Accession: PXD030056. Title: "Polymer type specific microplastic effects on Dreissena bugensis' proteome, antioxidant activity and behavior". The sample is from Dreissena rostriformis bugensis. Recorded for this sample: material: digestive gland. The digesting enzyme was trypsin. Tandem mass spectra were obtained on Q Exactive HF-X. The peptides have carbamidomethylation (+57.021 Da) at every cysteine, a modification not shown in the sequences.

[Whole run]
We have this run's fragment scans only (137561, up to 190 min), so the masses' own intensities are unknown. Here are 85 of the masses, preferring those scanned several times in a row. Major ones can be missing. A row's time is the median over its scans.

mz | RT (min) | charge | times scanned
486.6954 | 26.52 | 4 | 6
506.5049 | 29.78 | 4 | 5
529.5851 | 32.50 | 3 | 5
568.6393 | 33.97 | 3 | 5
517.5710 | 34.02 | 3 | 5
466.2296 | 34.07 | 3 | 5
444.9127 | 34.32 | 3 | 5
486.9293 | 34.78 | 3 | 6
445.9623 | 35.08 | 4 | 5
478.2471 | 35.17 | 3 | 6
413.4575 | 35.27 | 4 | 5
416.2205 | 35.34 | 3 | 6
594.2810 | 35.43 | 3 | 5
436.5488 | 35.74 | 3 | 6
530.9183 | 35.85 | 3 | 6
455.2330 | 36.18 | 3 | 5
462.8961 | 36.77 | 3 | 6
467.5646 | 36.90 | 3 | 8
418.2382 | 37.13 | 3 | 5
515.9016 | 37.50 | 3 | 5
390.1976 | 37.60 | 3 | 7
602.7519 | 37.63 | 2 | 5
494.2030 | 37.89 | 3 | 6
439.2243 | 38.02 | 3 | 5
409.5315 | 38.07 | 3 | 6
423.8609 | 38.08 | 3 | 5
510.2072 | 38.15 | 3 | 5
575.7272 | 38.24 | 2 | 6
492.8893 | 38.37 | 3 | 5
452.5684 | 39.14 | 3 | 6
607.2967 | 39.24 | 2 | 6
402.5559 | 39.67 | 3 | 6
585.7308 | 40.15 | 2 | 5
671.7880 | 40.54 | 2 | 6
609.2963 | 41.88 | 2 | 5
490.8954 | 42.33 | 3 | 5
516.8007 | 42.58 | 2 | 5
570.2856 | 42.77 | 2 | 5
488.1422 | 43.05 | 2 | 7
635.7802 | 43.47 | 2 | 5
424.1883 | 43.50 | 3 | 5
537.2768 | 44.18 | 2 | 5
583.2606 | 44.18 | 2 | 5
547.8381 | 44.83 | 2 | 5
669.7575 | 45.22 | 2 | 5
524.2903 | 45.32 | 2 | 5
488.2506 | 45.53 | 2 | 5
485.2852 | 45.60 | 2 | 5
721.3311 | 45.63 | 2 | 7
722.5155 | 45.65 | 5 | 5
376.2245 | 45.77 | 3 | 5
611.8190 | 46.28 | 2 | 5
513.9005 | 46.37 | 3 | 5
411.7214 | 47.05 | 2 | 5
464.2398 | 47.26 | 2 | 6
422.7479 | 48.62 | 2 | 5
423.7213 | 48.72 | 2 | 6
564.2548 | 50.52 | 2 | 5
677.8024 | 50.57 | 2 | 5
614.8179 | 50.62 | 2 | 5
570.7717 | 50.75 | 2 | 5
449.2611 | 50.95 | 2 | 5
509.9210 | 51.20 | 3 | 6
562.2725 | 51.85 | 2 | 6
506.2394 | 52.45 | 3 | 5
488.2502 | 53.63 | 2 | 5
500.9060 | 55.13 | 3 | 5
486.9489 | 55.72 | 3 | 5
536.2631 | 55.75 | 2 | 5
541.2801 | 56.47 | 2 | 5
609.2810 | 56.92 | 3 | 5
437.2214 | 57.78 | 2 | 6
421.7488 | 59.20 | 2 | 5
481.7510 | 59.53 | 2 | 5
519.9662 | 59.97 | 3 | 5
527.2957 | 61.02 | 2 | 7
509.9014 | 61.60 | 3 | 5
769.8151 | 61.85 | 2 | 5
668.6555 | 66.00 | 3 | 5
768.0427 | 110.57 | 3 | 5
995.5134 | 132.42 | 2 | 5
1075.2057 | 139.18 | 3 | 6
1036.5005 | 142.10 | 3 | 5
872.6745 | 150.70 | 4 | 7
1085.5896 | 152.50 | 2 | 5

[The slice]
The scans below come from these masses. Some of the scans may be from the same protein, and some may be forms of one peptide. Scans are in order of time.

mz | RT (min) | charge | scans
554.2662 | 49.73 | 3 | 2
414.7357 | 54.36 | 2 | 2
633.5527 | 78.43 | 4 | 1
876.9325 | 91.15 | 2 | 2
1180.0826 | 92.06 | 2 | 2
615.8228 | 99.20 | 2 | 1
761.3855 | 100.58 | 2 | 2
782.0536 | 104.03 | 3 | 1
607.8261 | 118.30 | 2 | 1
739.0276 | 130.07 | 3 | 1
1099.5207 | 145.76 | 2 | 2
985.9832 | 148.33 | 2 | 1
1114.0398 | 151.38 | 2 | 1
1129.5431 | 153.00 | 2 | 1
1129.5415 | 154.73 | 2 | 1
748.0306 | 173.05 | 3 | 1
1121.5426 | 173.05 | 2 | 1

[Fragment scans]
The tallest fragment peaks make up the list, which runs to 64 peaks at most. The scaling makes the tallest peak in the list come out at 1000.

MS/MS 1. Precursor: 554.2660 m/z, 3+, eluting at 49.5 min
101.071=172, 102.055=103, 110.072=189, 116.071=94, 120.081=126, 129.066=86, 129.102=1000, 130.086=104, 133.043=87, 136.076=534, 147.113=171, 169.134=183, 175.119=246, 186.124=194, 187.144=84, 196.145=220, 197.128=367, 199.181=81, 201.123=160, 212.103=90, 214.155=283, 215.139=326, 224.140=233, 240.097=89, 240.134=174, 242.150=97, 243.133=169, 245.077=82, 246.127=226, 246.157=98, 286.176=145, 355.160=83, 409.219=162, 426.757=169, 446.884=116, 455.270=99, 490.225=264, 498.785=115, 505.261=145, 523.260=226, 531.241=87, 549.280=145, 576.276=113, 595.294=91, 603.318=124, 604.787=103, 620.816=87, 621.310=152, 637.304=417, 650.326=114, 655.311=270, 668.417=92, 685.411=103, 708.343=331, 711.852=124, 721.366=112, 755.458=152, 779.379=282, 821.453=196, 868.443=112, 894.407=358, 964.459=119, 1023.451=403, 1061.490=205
What each peak is: 147.113 (y1), 668.417 (y5), 755.458 (y6), 426.757 (y7++), 455.270 (y8++), 498.785 (y9++), 620.816 (y11++), 129.102 (y1-H2O), 130.086 (y1-NH3), 240.097 (b2-H2O), 101.071 (a1), 102.055 (imm E), 110.072 (imm H), 136.076 (imm Y)
Call: QEYDESGPSIVH(+15.99)RK [70%]

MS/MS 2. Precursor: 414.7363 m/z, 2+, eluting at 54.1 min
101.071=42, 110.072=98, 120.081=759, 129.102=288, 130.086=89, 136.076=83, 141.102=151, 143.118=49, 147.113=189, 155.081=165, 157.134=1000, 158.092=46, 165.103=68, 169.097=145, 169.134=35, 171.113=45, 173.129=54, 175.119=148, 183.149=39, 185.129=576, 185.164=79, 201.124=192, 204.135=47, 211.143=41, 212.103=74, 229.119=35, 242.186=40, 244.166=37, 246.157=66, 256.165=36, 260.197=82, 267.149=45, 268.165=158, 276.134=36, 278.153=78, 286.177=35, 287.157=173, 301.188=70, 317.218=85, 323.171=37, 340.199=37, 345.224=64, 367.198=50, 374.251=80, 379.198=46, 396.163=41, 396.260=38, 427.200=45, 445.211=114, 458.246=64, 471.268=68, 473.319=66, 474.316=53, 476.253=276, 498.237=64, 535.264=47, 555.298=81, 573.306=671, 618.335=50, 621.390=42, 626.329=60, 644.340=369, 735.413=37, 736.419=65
What each peak is: 147.113 (y1), 278.153 (y2), 379.198 (y3), 476.253 (y4), 573.306 (y5), 287.157 (y5++), 644.340 (y6), 185.129 (b2), 256.165 (b3), 129.102 (y1-H2O), 130.086 (y1-NH3), 458.246 (y4-H2O), 555.298 (y5-H2O), 626.329 (y6-H2O), 157.134 (a2), 141.102 (internal-AP-CO), 169.097 (internal-AP), 367.198 (internal-APPT), 427.200 (internal-PPTM)
Call: ALAPPTMK [99%]

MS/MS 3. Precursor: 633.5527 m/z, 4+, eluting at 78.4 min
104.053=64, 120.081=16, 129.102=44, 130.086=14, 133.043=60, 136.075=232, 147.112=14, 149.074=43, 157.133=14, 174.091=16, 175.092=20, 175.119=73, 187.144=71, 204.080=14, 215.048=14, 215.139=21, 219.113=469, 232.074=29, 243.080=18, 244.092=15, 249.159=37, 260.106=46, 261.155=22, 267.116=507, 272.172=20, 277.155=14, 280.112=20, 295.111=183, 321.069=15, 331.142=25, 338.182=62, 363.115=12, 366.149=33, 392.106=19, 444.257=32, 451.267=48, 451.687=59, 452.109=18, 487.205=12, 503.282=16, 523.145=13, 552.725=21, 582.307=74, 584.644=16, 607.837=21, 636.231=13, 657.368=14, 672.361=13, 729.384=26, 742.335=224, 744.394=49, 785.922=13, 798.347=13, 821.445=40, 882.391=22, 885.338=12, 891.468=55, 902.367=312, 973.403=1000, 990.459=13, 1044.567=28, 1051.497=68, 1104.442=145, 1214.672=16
What each peak is: -
Call: no confident match

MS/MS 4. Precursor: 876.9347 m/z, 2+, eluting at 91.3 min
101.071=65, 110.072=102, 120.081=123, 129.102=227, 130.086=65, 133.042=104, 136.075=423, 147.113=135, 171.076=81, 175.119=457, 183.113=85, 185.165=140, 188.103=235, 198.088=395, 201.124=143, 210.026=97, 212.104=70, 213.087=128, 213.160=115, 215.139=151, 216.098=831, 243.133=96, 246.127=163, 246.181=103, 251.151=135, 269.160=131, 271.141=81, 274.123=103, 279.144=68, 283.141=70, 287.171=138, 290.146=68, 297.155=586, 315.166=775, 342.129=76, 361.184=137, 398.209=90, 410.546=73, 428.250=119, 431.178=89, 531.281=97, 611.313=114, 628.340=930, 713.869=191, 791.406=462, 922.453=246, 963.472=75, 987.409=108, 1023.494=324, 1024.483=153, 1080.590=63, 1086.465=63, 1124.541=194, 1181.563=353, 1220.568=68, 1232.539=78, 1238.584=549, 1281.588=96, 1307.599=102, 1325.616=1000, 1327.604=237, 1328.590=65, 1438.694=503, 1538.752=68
What each peak is: 175.119 (y1), 290.146 (y2), 361.184 (y3), 628.340 (y6), 922.453 (y8), 1023.494 (y9), 1124.541 (y10), 1181.563 (y11), 1238.584 (y12), 1325.616 (y13), 1438.694 (y14), 216.098 (b2), 315.166 (b3), 428.250 (b4), 1220.568 (y12-H2O), 1307.599 (y13-H2O), 198.088 (b2-H2O), 297.155 (b3-H2O), 611.313 (b7-H2O), 188.103 (a2), 287.171 (a3), 183.113 (internal-TV-H2O), 185.165 (internal-VL-CO), 201.124 (internal-TV), 213.160 (internal-VL), 120.081 (imm F)
Call: NTVLSGGTTM(+15.99)FPGIADR [55%] or NTVLSGGTTMFP(+15.99)GIADR [40%]
The site of the modification is ambiguous.

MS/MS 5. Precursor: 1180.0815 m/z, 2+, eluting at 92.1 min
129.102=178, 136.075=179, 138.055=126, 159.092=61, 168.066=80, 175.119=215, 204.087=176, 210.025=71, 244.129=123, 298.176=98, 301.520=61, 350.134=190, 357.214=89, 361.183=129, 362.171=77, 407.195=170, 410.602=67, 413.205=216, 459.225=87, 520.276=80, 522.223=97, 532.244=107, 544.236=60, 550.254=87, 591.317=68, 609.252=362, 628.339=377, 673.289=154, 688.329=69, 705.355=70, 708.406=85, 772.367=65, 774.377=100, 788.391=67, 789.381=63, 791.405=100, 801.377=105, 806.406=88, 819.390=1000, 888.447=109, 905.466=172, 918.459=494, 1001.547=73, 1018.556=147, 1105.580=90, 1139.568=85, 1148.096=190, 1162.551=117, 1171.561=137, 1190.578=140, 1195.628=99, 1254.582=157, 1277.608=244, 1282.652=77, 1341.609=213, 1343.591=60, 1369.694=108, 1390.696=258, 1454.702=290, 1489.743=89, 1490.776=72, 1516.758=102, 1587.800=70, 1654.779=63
What each peak is: 175.119 (y1), 361.183 (y3), 628.339 (y6), 1254.582 (y12), 1341.609 (y13), 1454.702 (y14), 244.129 (b2), 357.214 (b3), 520.276 (b4), 591.317 (b5), 705.355 (b6), 806.406 (b7), 905.466 (b8), 1018.556 (b9), 1105.580 (b10), 819.390 (y16-NH3++), 688.329 (b6-NH3), 788.391 (b7-H2O), 789.381 (b7-NH3), 888.447 (b8-NH3), 1171.561 (parent-NH3++), 136.075 (imm Y)
Call: KDLYANTVLSGGTTM(+31.99)FPGIADR [90%]

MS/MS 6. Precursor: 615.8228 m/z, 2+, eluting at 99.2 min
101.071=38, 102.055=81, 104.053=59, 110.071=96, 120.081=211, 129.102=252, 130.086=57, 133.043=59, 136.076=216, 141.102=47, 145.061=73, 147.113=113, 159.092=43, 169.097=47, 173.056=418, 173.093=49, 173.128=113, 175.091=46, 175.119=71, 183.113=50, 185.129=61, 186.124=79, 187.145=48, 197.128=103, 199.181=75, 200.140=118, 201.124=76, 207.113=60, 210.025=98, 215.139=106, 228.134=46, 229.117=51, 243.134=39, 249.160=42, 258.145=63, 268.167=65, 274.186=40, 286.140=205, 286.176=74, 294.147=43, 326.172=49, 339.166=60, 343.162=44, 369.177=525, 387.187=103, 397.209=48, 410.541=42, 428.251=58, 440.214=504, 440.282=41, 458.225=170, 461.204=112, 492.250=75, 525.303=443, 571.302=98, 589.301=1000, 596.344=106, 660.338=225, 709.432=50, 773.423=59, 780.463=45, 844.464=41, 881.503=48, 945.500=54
What each peak is: 147.113 (y1), 294.147 (y2), 492.250 (y4), 589.301 (y5), 660.338 (y6), 773.423 (y7), 844.464 (y8), 945.500 (y9), 173.056 (b1), 286.140 (b2), 387.187 (b3), 458.225 (b4), 129.102 (y1-H2O), 130.086 (y1-NH3), 428.251 (y4-CH4SO), 525.303 (y5-CH4SO), 596.344 (y6-CH4SO), 780.463 (y8-CH4SO), 881.503 (y9-CH4SO), 369.177 (b3-H2O), 440.214 (b4-H2O), 145.061 (a1), 258.145 (a2), 141.102 (internal-AP-CO), 169.097 (internal-AP), 173.093 (internal-TA), 185.129 (internal-AL), 187.145 (internal-IT-CO), 197.128 (internal-IT-H2O), 215.139 (internal-IT), 268.167 (internal-ITA-H2O), 286.176 (internal-ITA), 102.055 (imm E), 104.053 (imm M)
Call: (+43.01)-EITALAPPTM(+15.99)K [90%]

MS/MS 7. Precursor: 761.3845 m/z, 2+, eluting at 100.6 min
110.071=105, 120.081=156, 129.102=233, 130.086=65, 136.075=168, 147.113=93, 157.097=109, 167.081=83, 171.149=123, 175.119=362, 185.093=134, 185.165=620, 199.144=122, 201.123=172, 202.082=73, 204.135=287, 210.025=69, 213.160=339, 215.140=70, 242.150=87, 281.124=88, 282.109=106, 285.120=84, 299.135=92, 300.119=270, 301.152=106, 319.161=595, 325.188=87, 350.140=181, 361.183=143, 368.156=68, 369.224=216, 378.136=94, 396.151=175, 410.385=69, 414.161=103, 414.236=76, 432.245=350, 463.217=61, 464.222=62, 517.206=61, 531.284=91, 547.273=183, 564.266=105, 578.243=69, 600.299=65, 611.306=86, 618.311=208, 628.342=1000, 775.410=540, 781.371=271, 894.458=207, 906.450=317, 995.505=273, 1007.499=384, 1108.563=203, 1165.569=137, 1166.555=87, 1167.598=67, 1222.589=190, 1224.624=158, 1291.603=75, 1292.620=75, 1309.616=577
Relative to scan 5, this peptide measures about 837.39 Da lighter. Shared peaks include scan 5's y1, y3 and y6.
What each peak is: 175.119 (y1), 361.183 (y3), 531.284 (y5), 628.342 (y6), 775.410 (y7), 906.450 (y8), 1007.499 (y9), 1165.569 (y11), 1222.589 (y12), 1309.616 (y13), 213.160 (b2), 414.236 (b5), 1291.603 (y13-H2O), 185.165 (a2), 201.123 (internal-LS), 202.082 (internal-SGG), 242.150 (internal-GIA), 120.081 (imm F)
Call: VLSGGTTMFPGIADR [90%]

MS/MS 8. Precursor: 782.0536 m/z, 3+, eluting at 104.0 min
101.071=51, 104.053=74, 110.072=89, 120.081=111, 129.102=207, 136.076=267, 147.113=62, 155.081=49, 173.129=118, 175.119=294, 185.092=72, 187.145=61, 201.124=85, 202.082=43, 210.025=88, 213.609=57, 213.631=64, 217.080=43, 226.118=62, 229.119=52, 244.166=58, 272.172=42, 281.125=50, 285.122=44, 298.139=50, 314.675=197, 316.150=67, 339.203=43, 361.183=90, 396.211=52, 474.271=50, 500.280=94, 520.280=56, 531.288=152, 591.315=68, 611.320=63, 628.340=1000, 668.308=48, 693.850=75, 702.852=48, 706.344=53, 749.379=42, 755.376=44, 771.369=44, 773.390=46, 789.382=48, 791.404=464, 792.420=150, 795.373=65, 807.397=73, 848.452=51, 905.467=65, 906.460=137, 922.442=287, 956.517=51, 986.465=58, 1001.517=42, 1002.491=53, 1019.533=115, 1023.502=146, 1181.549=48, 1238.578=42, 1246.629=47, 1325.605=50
Compared with scan 5, the neutral mass is about 15.01 Da lighter. Recurring here: that scan's b4, b5, y1, y3 and y6.
What each peak is: 175.119 (y1), 361.183 (y3), 474.271 (y4), 531.288 (y5), 628.340 (y6), 314.675 (y6++), 922.442 (y8), 1023.502 (y9), 1181.549 (y11), 1238.578 (y12), 1325.605 (y13), 520.280 (b4), 591.315 (b5), 706.344 (b6), 807.397 (b7), 906.460 (b8), 1019.533 (b9), 229.119 (y4-NH3++), 611.320 (y6-NH3), 226.118 (b2-H2O), 339.203 (b3-H2O), 789.382 (b7-H2O), 1001.517 (b9-H2O), 702.852 (b14-H2O++), 155.081 (internal-PG), 173.129 (internal-TV-CO), 201.124 (internal-TV), 202.082 (internal-SGG), 217.080 (internal-N(+0.98)T), 298.139 (internal-N(+0.98)TV-H2O), 316.150 (internal-N(+0.98)TV), 104.053 (imm M), 120.081 (imm F), 136.076 (imm Y)
Call: KDLYAN(+0.98)TVLSGGTTM(+15.99)FPGIADR [95%]

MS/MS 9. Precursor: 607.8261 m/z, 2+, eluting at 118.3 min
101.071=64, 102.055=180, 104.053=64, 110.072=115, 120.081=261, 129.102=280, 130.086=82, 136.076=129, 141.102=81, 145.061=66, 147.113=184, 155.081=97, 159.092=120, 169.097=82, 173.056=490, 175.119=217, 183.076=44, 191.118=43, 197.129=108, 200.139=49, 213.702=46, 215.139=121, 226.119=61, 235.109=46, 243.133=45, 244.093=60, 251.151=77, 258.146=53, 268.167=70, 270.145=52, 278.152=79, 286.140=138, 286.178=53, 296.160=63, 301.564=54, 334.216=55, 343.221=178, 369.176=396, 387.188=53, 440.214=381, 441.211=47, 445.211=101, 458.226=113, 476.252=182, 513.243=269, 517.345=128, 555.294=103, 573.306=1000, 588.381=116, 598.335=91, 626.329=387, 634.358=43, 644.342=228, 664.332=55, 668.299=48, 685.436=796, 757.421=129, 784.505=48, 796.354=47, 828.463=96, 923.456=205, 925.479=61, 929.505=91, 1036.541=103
Compared with scan 6, this peptide measures about 15.99 Da lighter. Recurring here: scan 6's b1, b2, b3, b4 and y1. Moved by the same mass: scan 6's y2 to 278.152, y4 to 476.252, y5 to 573.306, y6 to 644.342, y7 to 757.421.
What each peak is: 147.113 (y1), 278.152 (y2), 476.252 (y4), 573.306 (y5), 644.342 (y6), 757.421 (y7), 828.463 (y8), 929.505 (y9), 173.056 (b1), 286.140 (b2), 387.188 (b3), 458.226 (b4), 129.102 (y1-H2O), 130.086 (y1-NH3), 555.294 (y5-H2O), 626.329 (y6-H2O), 369.176 (b3-H2O), 440.214 (b4-H2O), 145.061 (a1), 258.146 (a2), 141.102 (internal-AP-CO), 169.097 (internal-AP), 197.129 (internal-IT-H2O), 215.139 (internal-IT), 268.167 (internal-ITA-H2O), 286.178 (internal-ITA), 296.160 (internal-PPT), 102.055 (imm E), 104.053 (imm M)
Call: (+43.01)-EITALAPPTMK [90%]

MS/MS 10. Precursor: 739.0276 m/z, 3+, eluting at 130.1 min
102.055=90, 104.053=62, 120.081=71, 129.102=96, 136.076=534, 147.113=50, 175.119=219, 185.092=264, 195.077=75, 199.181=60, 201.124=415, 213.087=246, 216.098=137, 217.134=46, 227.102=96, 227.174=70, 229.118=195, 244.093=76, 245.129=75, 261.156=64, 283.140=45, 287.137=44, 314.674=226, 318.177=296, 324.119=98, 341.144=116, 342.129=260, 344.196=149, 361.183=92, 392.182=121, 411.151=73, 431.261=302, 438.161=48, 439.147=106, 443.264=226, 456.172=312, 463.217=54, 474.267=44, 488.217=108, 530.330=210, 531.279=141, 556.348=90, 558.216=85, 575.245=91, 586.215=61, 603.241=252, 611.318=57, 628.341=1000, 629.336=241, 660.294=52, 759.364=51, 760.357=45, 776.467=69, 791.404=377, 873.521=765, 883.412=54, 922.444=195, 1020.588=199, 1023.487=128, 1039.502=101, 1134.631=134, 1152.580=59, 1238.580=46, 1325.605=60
Compared with scan 8, the neutral mass is about 129.08 Da lighter. Recurring here: that scan's y3, y4, y6, y6++, y8, y9, y12 and y13.
What each peak is: 175.119 (y1), 361.183 (y3), 474.267 (y4), 628.341 (y6), 314.674 (y6++), 922.444 (y8), 1023.487 (y9), 1238.580 (y12), 1325.605 (y13), 229.118 (b2), 392.182 (b3), 463.217 (b4), 611.318 (y6-NH3), 660.294 (b6-H2O), 759.364 (b7-H2O), 760.357 (b7-NH3), 201.124 (a2), 216.098 (internal-GGT), 287.137 (internal-ANT), 104.053 (imm M), 120.081 (imm F), 136.076 (imm Y)
Call: DLYANTVLSGGTTM(+15.99)FPGIADR [99%]
Further peaks fit a co-eluting peptide: DPENFPFVVIGNK, charge 2, m/z 738.38; its peaks: 147.113 (y1), 213.087 (b2), 261.156 (y2), 318.177 (y3), 342.129 (b3), 431.261 (y4), 456.172 (b4), 530.330 (y5), 603.241 (b5), 776.467 (y7), 873.521 (y8), 1020.588 (y9), 1134.631 (y10)

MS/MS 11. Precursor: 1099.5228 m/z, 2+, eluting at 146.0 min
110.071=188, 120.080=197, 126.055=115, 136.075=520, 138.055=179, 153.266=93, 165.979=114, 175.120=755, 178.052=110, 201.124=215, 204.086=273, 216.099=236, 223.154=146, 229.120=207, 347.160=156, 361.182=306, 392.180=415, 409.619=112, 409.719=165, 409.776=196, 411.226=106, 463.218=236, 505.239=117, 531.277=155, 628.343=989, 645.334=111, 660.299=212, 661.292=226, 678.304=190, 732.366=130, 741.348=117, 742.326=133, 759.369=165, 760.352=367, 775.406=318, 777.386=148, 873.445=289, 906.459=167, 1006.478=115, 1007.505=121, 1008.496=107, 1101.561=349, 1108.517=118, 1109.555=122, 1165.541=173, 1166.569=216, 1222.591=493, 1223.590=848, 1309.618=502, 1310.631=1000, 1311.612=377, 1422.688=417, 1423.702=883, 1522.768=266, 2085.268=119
What each peak is: -
Call: not identified

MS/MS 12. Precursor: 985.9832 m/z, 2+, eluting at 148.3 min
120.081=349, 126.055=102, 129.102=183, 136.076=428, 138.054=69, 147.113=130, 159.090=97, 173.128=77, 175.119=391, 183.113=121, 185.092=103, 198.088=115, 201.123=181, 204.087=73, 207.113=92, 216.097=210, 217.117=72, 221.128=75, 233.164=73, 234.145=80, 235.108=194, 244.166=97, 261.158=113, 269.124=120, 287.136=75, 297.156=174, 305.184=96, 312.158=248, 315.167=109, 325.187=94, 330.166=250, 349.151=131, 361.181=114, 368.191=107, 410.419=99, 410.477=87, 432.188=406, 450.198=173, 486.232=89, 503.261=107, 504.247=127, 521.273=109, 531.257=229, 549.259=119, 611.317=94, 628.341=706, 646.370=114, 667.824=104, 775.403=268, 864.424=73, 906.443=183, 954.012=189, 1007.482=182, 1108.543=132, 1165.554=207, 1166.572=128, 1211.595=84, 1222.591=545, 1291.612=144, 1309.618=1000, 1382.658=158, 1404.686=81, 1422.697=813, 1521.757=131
Against scan 7, this peptide measures about 449.20 Da heavier. Shared peaks include scan 7's y3, y6, y7, y8, y9, y11, y12 and y13.
What each peak is: 175.119 (y1), 361.181 (y3), 628.341 (y6), 775.403 (y7), 906.443 (y8), 1007.482 (y9), 504.247 (y9++), 1108.543 (y10), 1165.554 (y11), 1222.591 (y12), 1309.618 (y13), 1422.697 (y14), 1521.757 (y15), 235.108 (b2), 349.151 (b3), 450.198 (b4), 549.259 (b5), 611.317 (y6-NH3), 1291.612 (y13-H2O), 1404.686 (y14-H2O), 432.188 (b4-H2O), 531.257 (b5-H2O), 207.113 (a2), 521.273 (a5), 173.128 (internal-TV-CO), 183.113 (internal-TV-H2O), 198.088 (internal-NT-H2O), 201.123 (internal-TV), 216.097 (internal-NT), 269.124 (internal-ANT-H2O), 287.136 (internal-ANT), 297.156 (internal-NTV-H2O), 315.167 (internal-NTV), 120.081 (imm F), 136.076 (imm Y)
Call: YANTVLSGGTTMFPGIADR [99%]

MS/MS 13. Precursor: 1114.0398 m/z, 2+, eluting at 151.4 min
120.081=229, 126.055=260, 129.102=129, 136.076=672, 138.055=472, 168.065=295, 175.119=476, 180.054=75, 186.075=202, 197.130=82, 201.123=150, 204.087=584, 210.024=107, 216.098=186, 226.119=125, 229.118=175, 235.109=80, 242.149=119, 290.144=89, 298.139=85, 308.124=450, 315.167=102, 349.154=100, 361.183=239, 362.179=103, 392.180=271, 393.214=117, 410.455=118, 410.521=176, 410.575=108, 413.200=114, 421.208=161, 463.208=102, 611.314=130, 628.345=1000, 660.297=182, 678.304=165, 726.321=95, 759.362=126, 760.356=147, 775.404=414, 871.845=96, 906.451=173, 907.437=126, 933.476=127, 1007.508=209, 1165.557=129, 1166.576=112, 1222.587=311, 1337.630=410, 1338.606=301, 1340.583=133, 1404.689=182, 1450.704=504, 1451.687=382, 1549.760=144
Against scan 10, this peptide measures about 12.00 Da heavier. The peaks in common include that scan's b2, b3, y1, y3 and y6. Shifted by that mass: that scan's y13 to 1337.630.
What each peak is: 175.119 (y1), 290.144 (y2), 361.183 (y3), 628.345 (y6), 775.404 (y7), 906.451 (y8), 1007.508 (y9), 1165.557 (y11), 1222.587 (y12), 1337.630 (y13), 1450.704 (y14), 1549.760 (y15), 229.118 (b2), 392.180 (b3), 678.304 (b6), 611.314 (y6-NH3), 660.297 (b6-H2O), 759.362 (b7-H2O), 760.356 (b7-NH3), 201.123 (a2), 216.098 (internal-NT), 235.109 (internal-YA), 242.149 (internal-GIA), 315.167 (internal-NTV), 120.081 (imm F), 136.076 (imm Y)
Call: DLYANTVLS(+27.99)GGTTMFPGIADR [90%]

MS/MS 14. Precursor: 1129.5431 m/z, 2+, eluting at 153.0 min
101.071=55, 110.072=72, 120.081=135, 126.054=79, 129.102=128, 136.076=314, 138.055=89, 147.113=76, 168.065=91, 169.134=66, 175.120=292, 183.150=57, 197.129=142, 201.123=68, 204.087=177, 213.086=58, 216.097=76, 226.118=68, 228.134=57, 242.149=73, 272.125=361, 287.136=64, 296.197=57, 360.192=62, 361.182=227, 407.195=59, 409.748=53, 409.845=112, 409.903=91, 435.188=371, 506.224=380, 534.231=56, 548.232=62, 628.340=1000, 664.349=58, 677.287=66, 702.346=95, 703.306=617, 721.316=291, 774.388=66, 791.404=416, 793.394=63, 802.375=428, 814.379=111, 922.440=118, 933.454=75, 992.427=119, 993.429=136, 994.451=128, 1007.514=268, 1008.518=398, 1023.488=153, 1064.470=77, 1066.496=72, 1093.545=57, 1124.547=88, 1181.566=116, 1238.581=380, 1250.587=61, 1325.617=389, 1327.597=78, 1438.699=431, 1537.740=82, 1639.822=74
Against scan 10, this peptide measures about 43.01 Da heavier. The peaks in common include that scan's y1, y3, y8, y9, y12 and y13. Moved by the same mass: scan 10's b2 to 272.125, b3 to 435.188, b4 to 506.224.
What each peak is: 175.120 (y1), 361.182 (y3), 791.404 (y7), 922.440 (y8), 1023.488 (y9), 1124.547 (y10), 1181.566 (y11), 1238.581 (y12), 1325.617 (y13), 1438.699 (y14), 272.125 (b2), 435.188 (b3), 506.224 (b4), 721.316 (b6), 933.454 (b8), 774.388 (y7-NH3), 703.306 (b6-H2O), 802.375 (b7-H2O), 407.195 (a3), 201.123 (internal-TV), 216.097 (internal-NT), 242.149 (internal-GIA), 287.136 (internal-ANT), 120.081 (imm F), 136.076 (imm Y)
Call: (+43.01)-DLYANTVLSGGTTMFP(+15.99)GIADR [55%] or (+43.01)-DLYANTVLSGGTTM(+15.99)FPGIADR [35%]
The site of the modification is ambiguous.

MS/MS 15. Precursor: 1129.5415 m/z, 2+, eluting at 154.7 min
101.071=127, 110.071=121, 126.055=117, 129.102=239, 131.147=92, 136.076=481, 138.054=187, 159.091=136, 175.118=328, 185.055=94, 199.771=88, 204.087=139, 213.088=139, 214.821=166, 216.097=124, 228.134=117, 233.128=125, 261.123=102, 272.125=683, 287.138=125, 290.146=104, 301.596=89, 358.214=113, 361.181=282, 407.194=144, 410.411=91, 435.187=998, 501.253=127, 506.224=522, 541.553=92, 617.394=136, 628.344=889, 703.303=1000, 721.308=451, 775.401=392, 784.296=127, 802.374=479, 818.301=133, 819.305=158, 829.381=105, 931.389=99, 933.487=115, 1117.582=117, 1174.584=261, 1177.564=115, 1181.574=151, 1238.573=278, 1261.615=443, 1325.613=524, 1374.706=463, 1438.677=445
Compared with scan 10, this peptide measures about 43.01 Da heavier. The peaks in common include scan 10's y1, y3, y6, y12 and y13. Moved by the same mass: that scan's b2 to 272.125, b3 to 435.187, b4 to 506.224.
What each peak is: 175.118 (y1), 290.146 (y2), 361.181 (y3), 628.344 (y6), 775.401 (y7), 1181.574 (y11), 1238.573 (y12), 1325.613 (y13), 1438.677 (y14), 272.125 (b2), 435.187 (b3), 506.224 (b4), 721.308 (b6), 1174.584 (y12-CH4SO), 1261.615 (y13-CH4SO), 1374.706 (y14-CH4SO), 703.303 (b6-H2O), 802.374 (b7-H2O), 407.194 (a3), 216.097 (internal-NT), 136.076 (imm Y)
Call: (+43.01)-DLYANTVLSGGTTM(+15.99)FPGIADR [90%]

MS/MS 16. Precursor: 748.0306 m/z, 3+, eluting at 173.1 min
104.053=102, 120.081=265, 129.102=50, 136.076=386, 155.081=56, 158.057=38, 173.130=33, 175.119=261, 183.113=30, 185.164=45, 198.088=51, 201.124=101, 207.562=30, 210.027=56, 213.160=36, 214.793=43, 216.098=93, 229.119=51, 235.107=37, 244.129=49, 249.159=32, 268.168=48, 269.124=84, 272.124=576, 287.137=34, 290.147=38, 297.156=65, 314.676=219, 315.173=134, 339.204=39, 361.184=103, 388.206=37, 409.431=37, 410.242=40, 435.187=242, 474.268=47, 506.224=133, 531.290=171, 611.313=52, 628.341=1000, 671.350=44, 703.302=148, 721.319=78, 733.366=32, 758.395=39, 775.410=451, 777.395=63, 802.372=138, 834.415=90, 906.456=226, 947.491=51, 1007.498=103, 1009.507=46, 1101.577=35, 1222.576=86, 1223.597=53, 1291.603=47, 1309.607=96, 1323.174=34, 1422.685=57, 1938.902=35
Against scan 15, this peptide measures about 16.00 Da lighter. Shared peaks include scan 15's b3, b4, b6, y1, y2, y3, y6 and y7. Shifted by that mass: scan 15's y12 to 1222.576, y13 to 1309.607, y14 to 1422.685.
What each peak is: 175.119 (y1), 290.147 (y2), 361.184 (y3), 474.268 (y4), 531.290 (y5), 628.341 (y6), 314.676 (y6++), 775.410 (y7), 388.206 (y7++), 906.456 (y8), 1007.498 (y9), 1222.576 (y12), 1309.607 (y13), 1422.685 (y14), 272.124 (b2), 435.187 (b3), 506.224 (b4), 721.319 (b6), 611.313 (y6-NH3), 758.395 (y7-NH3), 1291.603 (y13-H2O), 703.302 (b6-H2O), 802.372 (b7-H2O), 244.129 (a2), 155.081 (internal-PG), 173.130 (internal-TV-CO), 183.113 (internal-TV-H2O), 185.164 (internal-VL-CO), 198.088 (internal-NT-H2O), 201.124 (internal-TV), 213.160 (internal-VL), 216.098 (internal-NT), 235.107 (internal-YA), 268.168 (internal-PGI), 269.124 (internal-ANT-H2O), 287.137 (internal-ANT), 339.204 (internal-PGIA), 104.053 (imm M), 120.081 (imm F), 136.076 (imm Y)
Call: (+43.01)-DLYANTVLSGGTTMFPGIADR [90%]

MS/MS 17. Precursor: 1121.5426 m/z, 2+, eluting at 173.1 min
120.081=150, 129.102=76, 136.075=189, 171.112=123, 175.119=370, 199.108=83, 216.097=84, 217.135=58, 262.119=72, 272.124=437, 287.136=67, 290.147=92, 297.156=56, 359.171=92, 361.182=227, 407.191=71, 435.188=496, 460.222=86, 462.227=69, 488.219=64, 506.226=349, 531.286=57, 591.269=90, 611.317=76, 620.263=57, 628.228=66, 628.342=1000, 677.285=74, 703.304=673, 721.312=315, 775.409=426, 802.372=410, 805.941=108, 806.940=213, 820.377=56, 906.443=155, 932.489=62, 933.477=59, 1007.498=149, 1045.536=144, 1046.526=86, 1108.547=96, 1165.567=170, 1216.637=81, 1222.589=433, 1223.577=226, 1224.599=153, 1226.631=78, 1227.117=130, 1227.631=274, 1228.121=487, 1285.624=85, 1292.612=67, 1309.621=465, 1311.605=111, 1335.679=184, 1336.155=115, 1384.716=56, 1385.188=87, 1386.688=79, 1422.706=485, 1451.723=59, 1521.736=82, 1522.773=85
Same neutral mass as scan 16, at another charge and at about the same time. The peaks in common include that scan's y5, y6, y7, y8, y9, y12, y13 and y14.
What each peak is: 175.119 (y1), 290.147 (y2), 361.182 (y3), 531.286 (y5), 628.342 (y6), 775.409 (y7), 906.443 (y8), 1007.498 (y9), 1108.547 (y10), 1165.567 (y11), 1222.589 (y12), 1309.621 (y13), 1422.706 (y14), 272.124 (b2), 435.188 (b3), 506.226 (b4), 620.263 (b5), 721.312 (b6), 820.377 (b7), 933.477 (b8), 611.317 (y6-NH3), 488.219 (b4-H2O), 703.304 (b6-H2O), 802.372 (b7-H2O), 407.191 (a3), 171.112 (internal-GI), 216.097 (internal-NT), 287.136 (internal-ANT), 120.081 (imm F), 136.075 (imm Y)
Call: (+43.01)-DLYANTVLSGGTTMFPGIADR [85%]

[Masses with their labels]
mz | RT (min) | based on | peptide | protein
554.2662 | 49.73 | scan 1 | QEYDESGPSIVH(+15.99)RK (uncertain) | Uncharacterized protein (A0A9D4L125), if the peptide is right
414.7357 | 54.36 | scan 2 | ALAPPTMK | Uncharacterized protein (A0A9D4L125)
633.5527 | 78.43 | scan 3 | no label | -
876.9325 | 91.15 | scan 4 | NTVLSGGTTM(+15.99)FPGIADR (site uncertain) | Uncharacterized protein (A0A9D4L125)
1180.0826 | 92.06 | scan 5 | KDLYANTVLSGGTTM(+31.99)FPGIADR | Uncharacterized protein (A0A9D4L125)
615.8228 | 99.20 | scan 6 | (+43.01)-EITALAPPTM(+15.99)K | Uncharacterized protein (A0A9D4L125)
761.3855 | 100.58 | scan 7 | VLSGGTTMFPGIADR | Uncharacterized protein (A0A9D4L125)
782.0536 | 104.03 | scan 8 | KDLYAN(+0.98)TVLSGGTTM(+15.99)FPGIADR | Uncharacterized protein (A0A9D4L125)
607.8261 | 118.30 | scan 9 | (+43.01)-EITALAPPTMK | Uncharacterized protein (A0A9D4L125)
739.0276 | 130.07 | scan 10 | DLYANTVLSGGTTM(+15.99)FPGIADR | Uncharacterized protein (A0A9D4L125)
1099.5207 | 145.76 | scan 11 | no label | -
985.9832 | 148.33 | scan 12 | YANTVLSGGTTMFPGIADR | Uncharacterized protein (A0A9D4L125)
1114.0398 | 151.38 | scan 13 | DLYANTVLS(+27.99)GGTTMFPGIADR | Uncharacterized protein (A0A9D4L125)
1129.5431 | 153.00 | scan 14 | (+43.01)-DLYANTVLSGGTTMFP(+15.99)GIADR (site uncertain) | Uncharacterized protein (A0A9D4L125)
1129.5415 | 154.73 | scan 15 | (+43.01)-DLYANTVLSGGTTM(+15.99)FPGIADR | Uncharacterized protein (A0A9D4L125)
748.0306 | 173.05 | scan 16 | (+43.01)-DLYANTVLSGGTTMFPGIADR | Uncharacterized protein (A0A9D4L125)
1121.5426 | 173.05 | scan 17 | (+43.01)-DLYANTVLSGGTTMFPGIADR | Uncharacterized protein (A0A9D4L125)

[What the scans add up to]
- Scans 2, 4, 5, 6, 7, 8, 9, 10, 12, 13, 14, 15, 16 and 17: 7 peptides of Uncharacterized protein (DPMN_090898, A0A9D4L125, Dreissena polymorpha). These scans cover residues 304-325 and 329-339 of its 388 residues. Scan 1 may belong here too.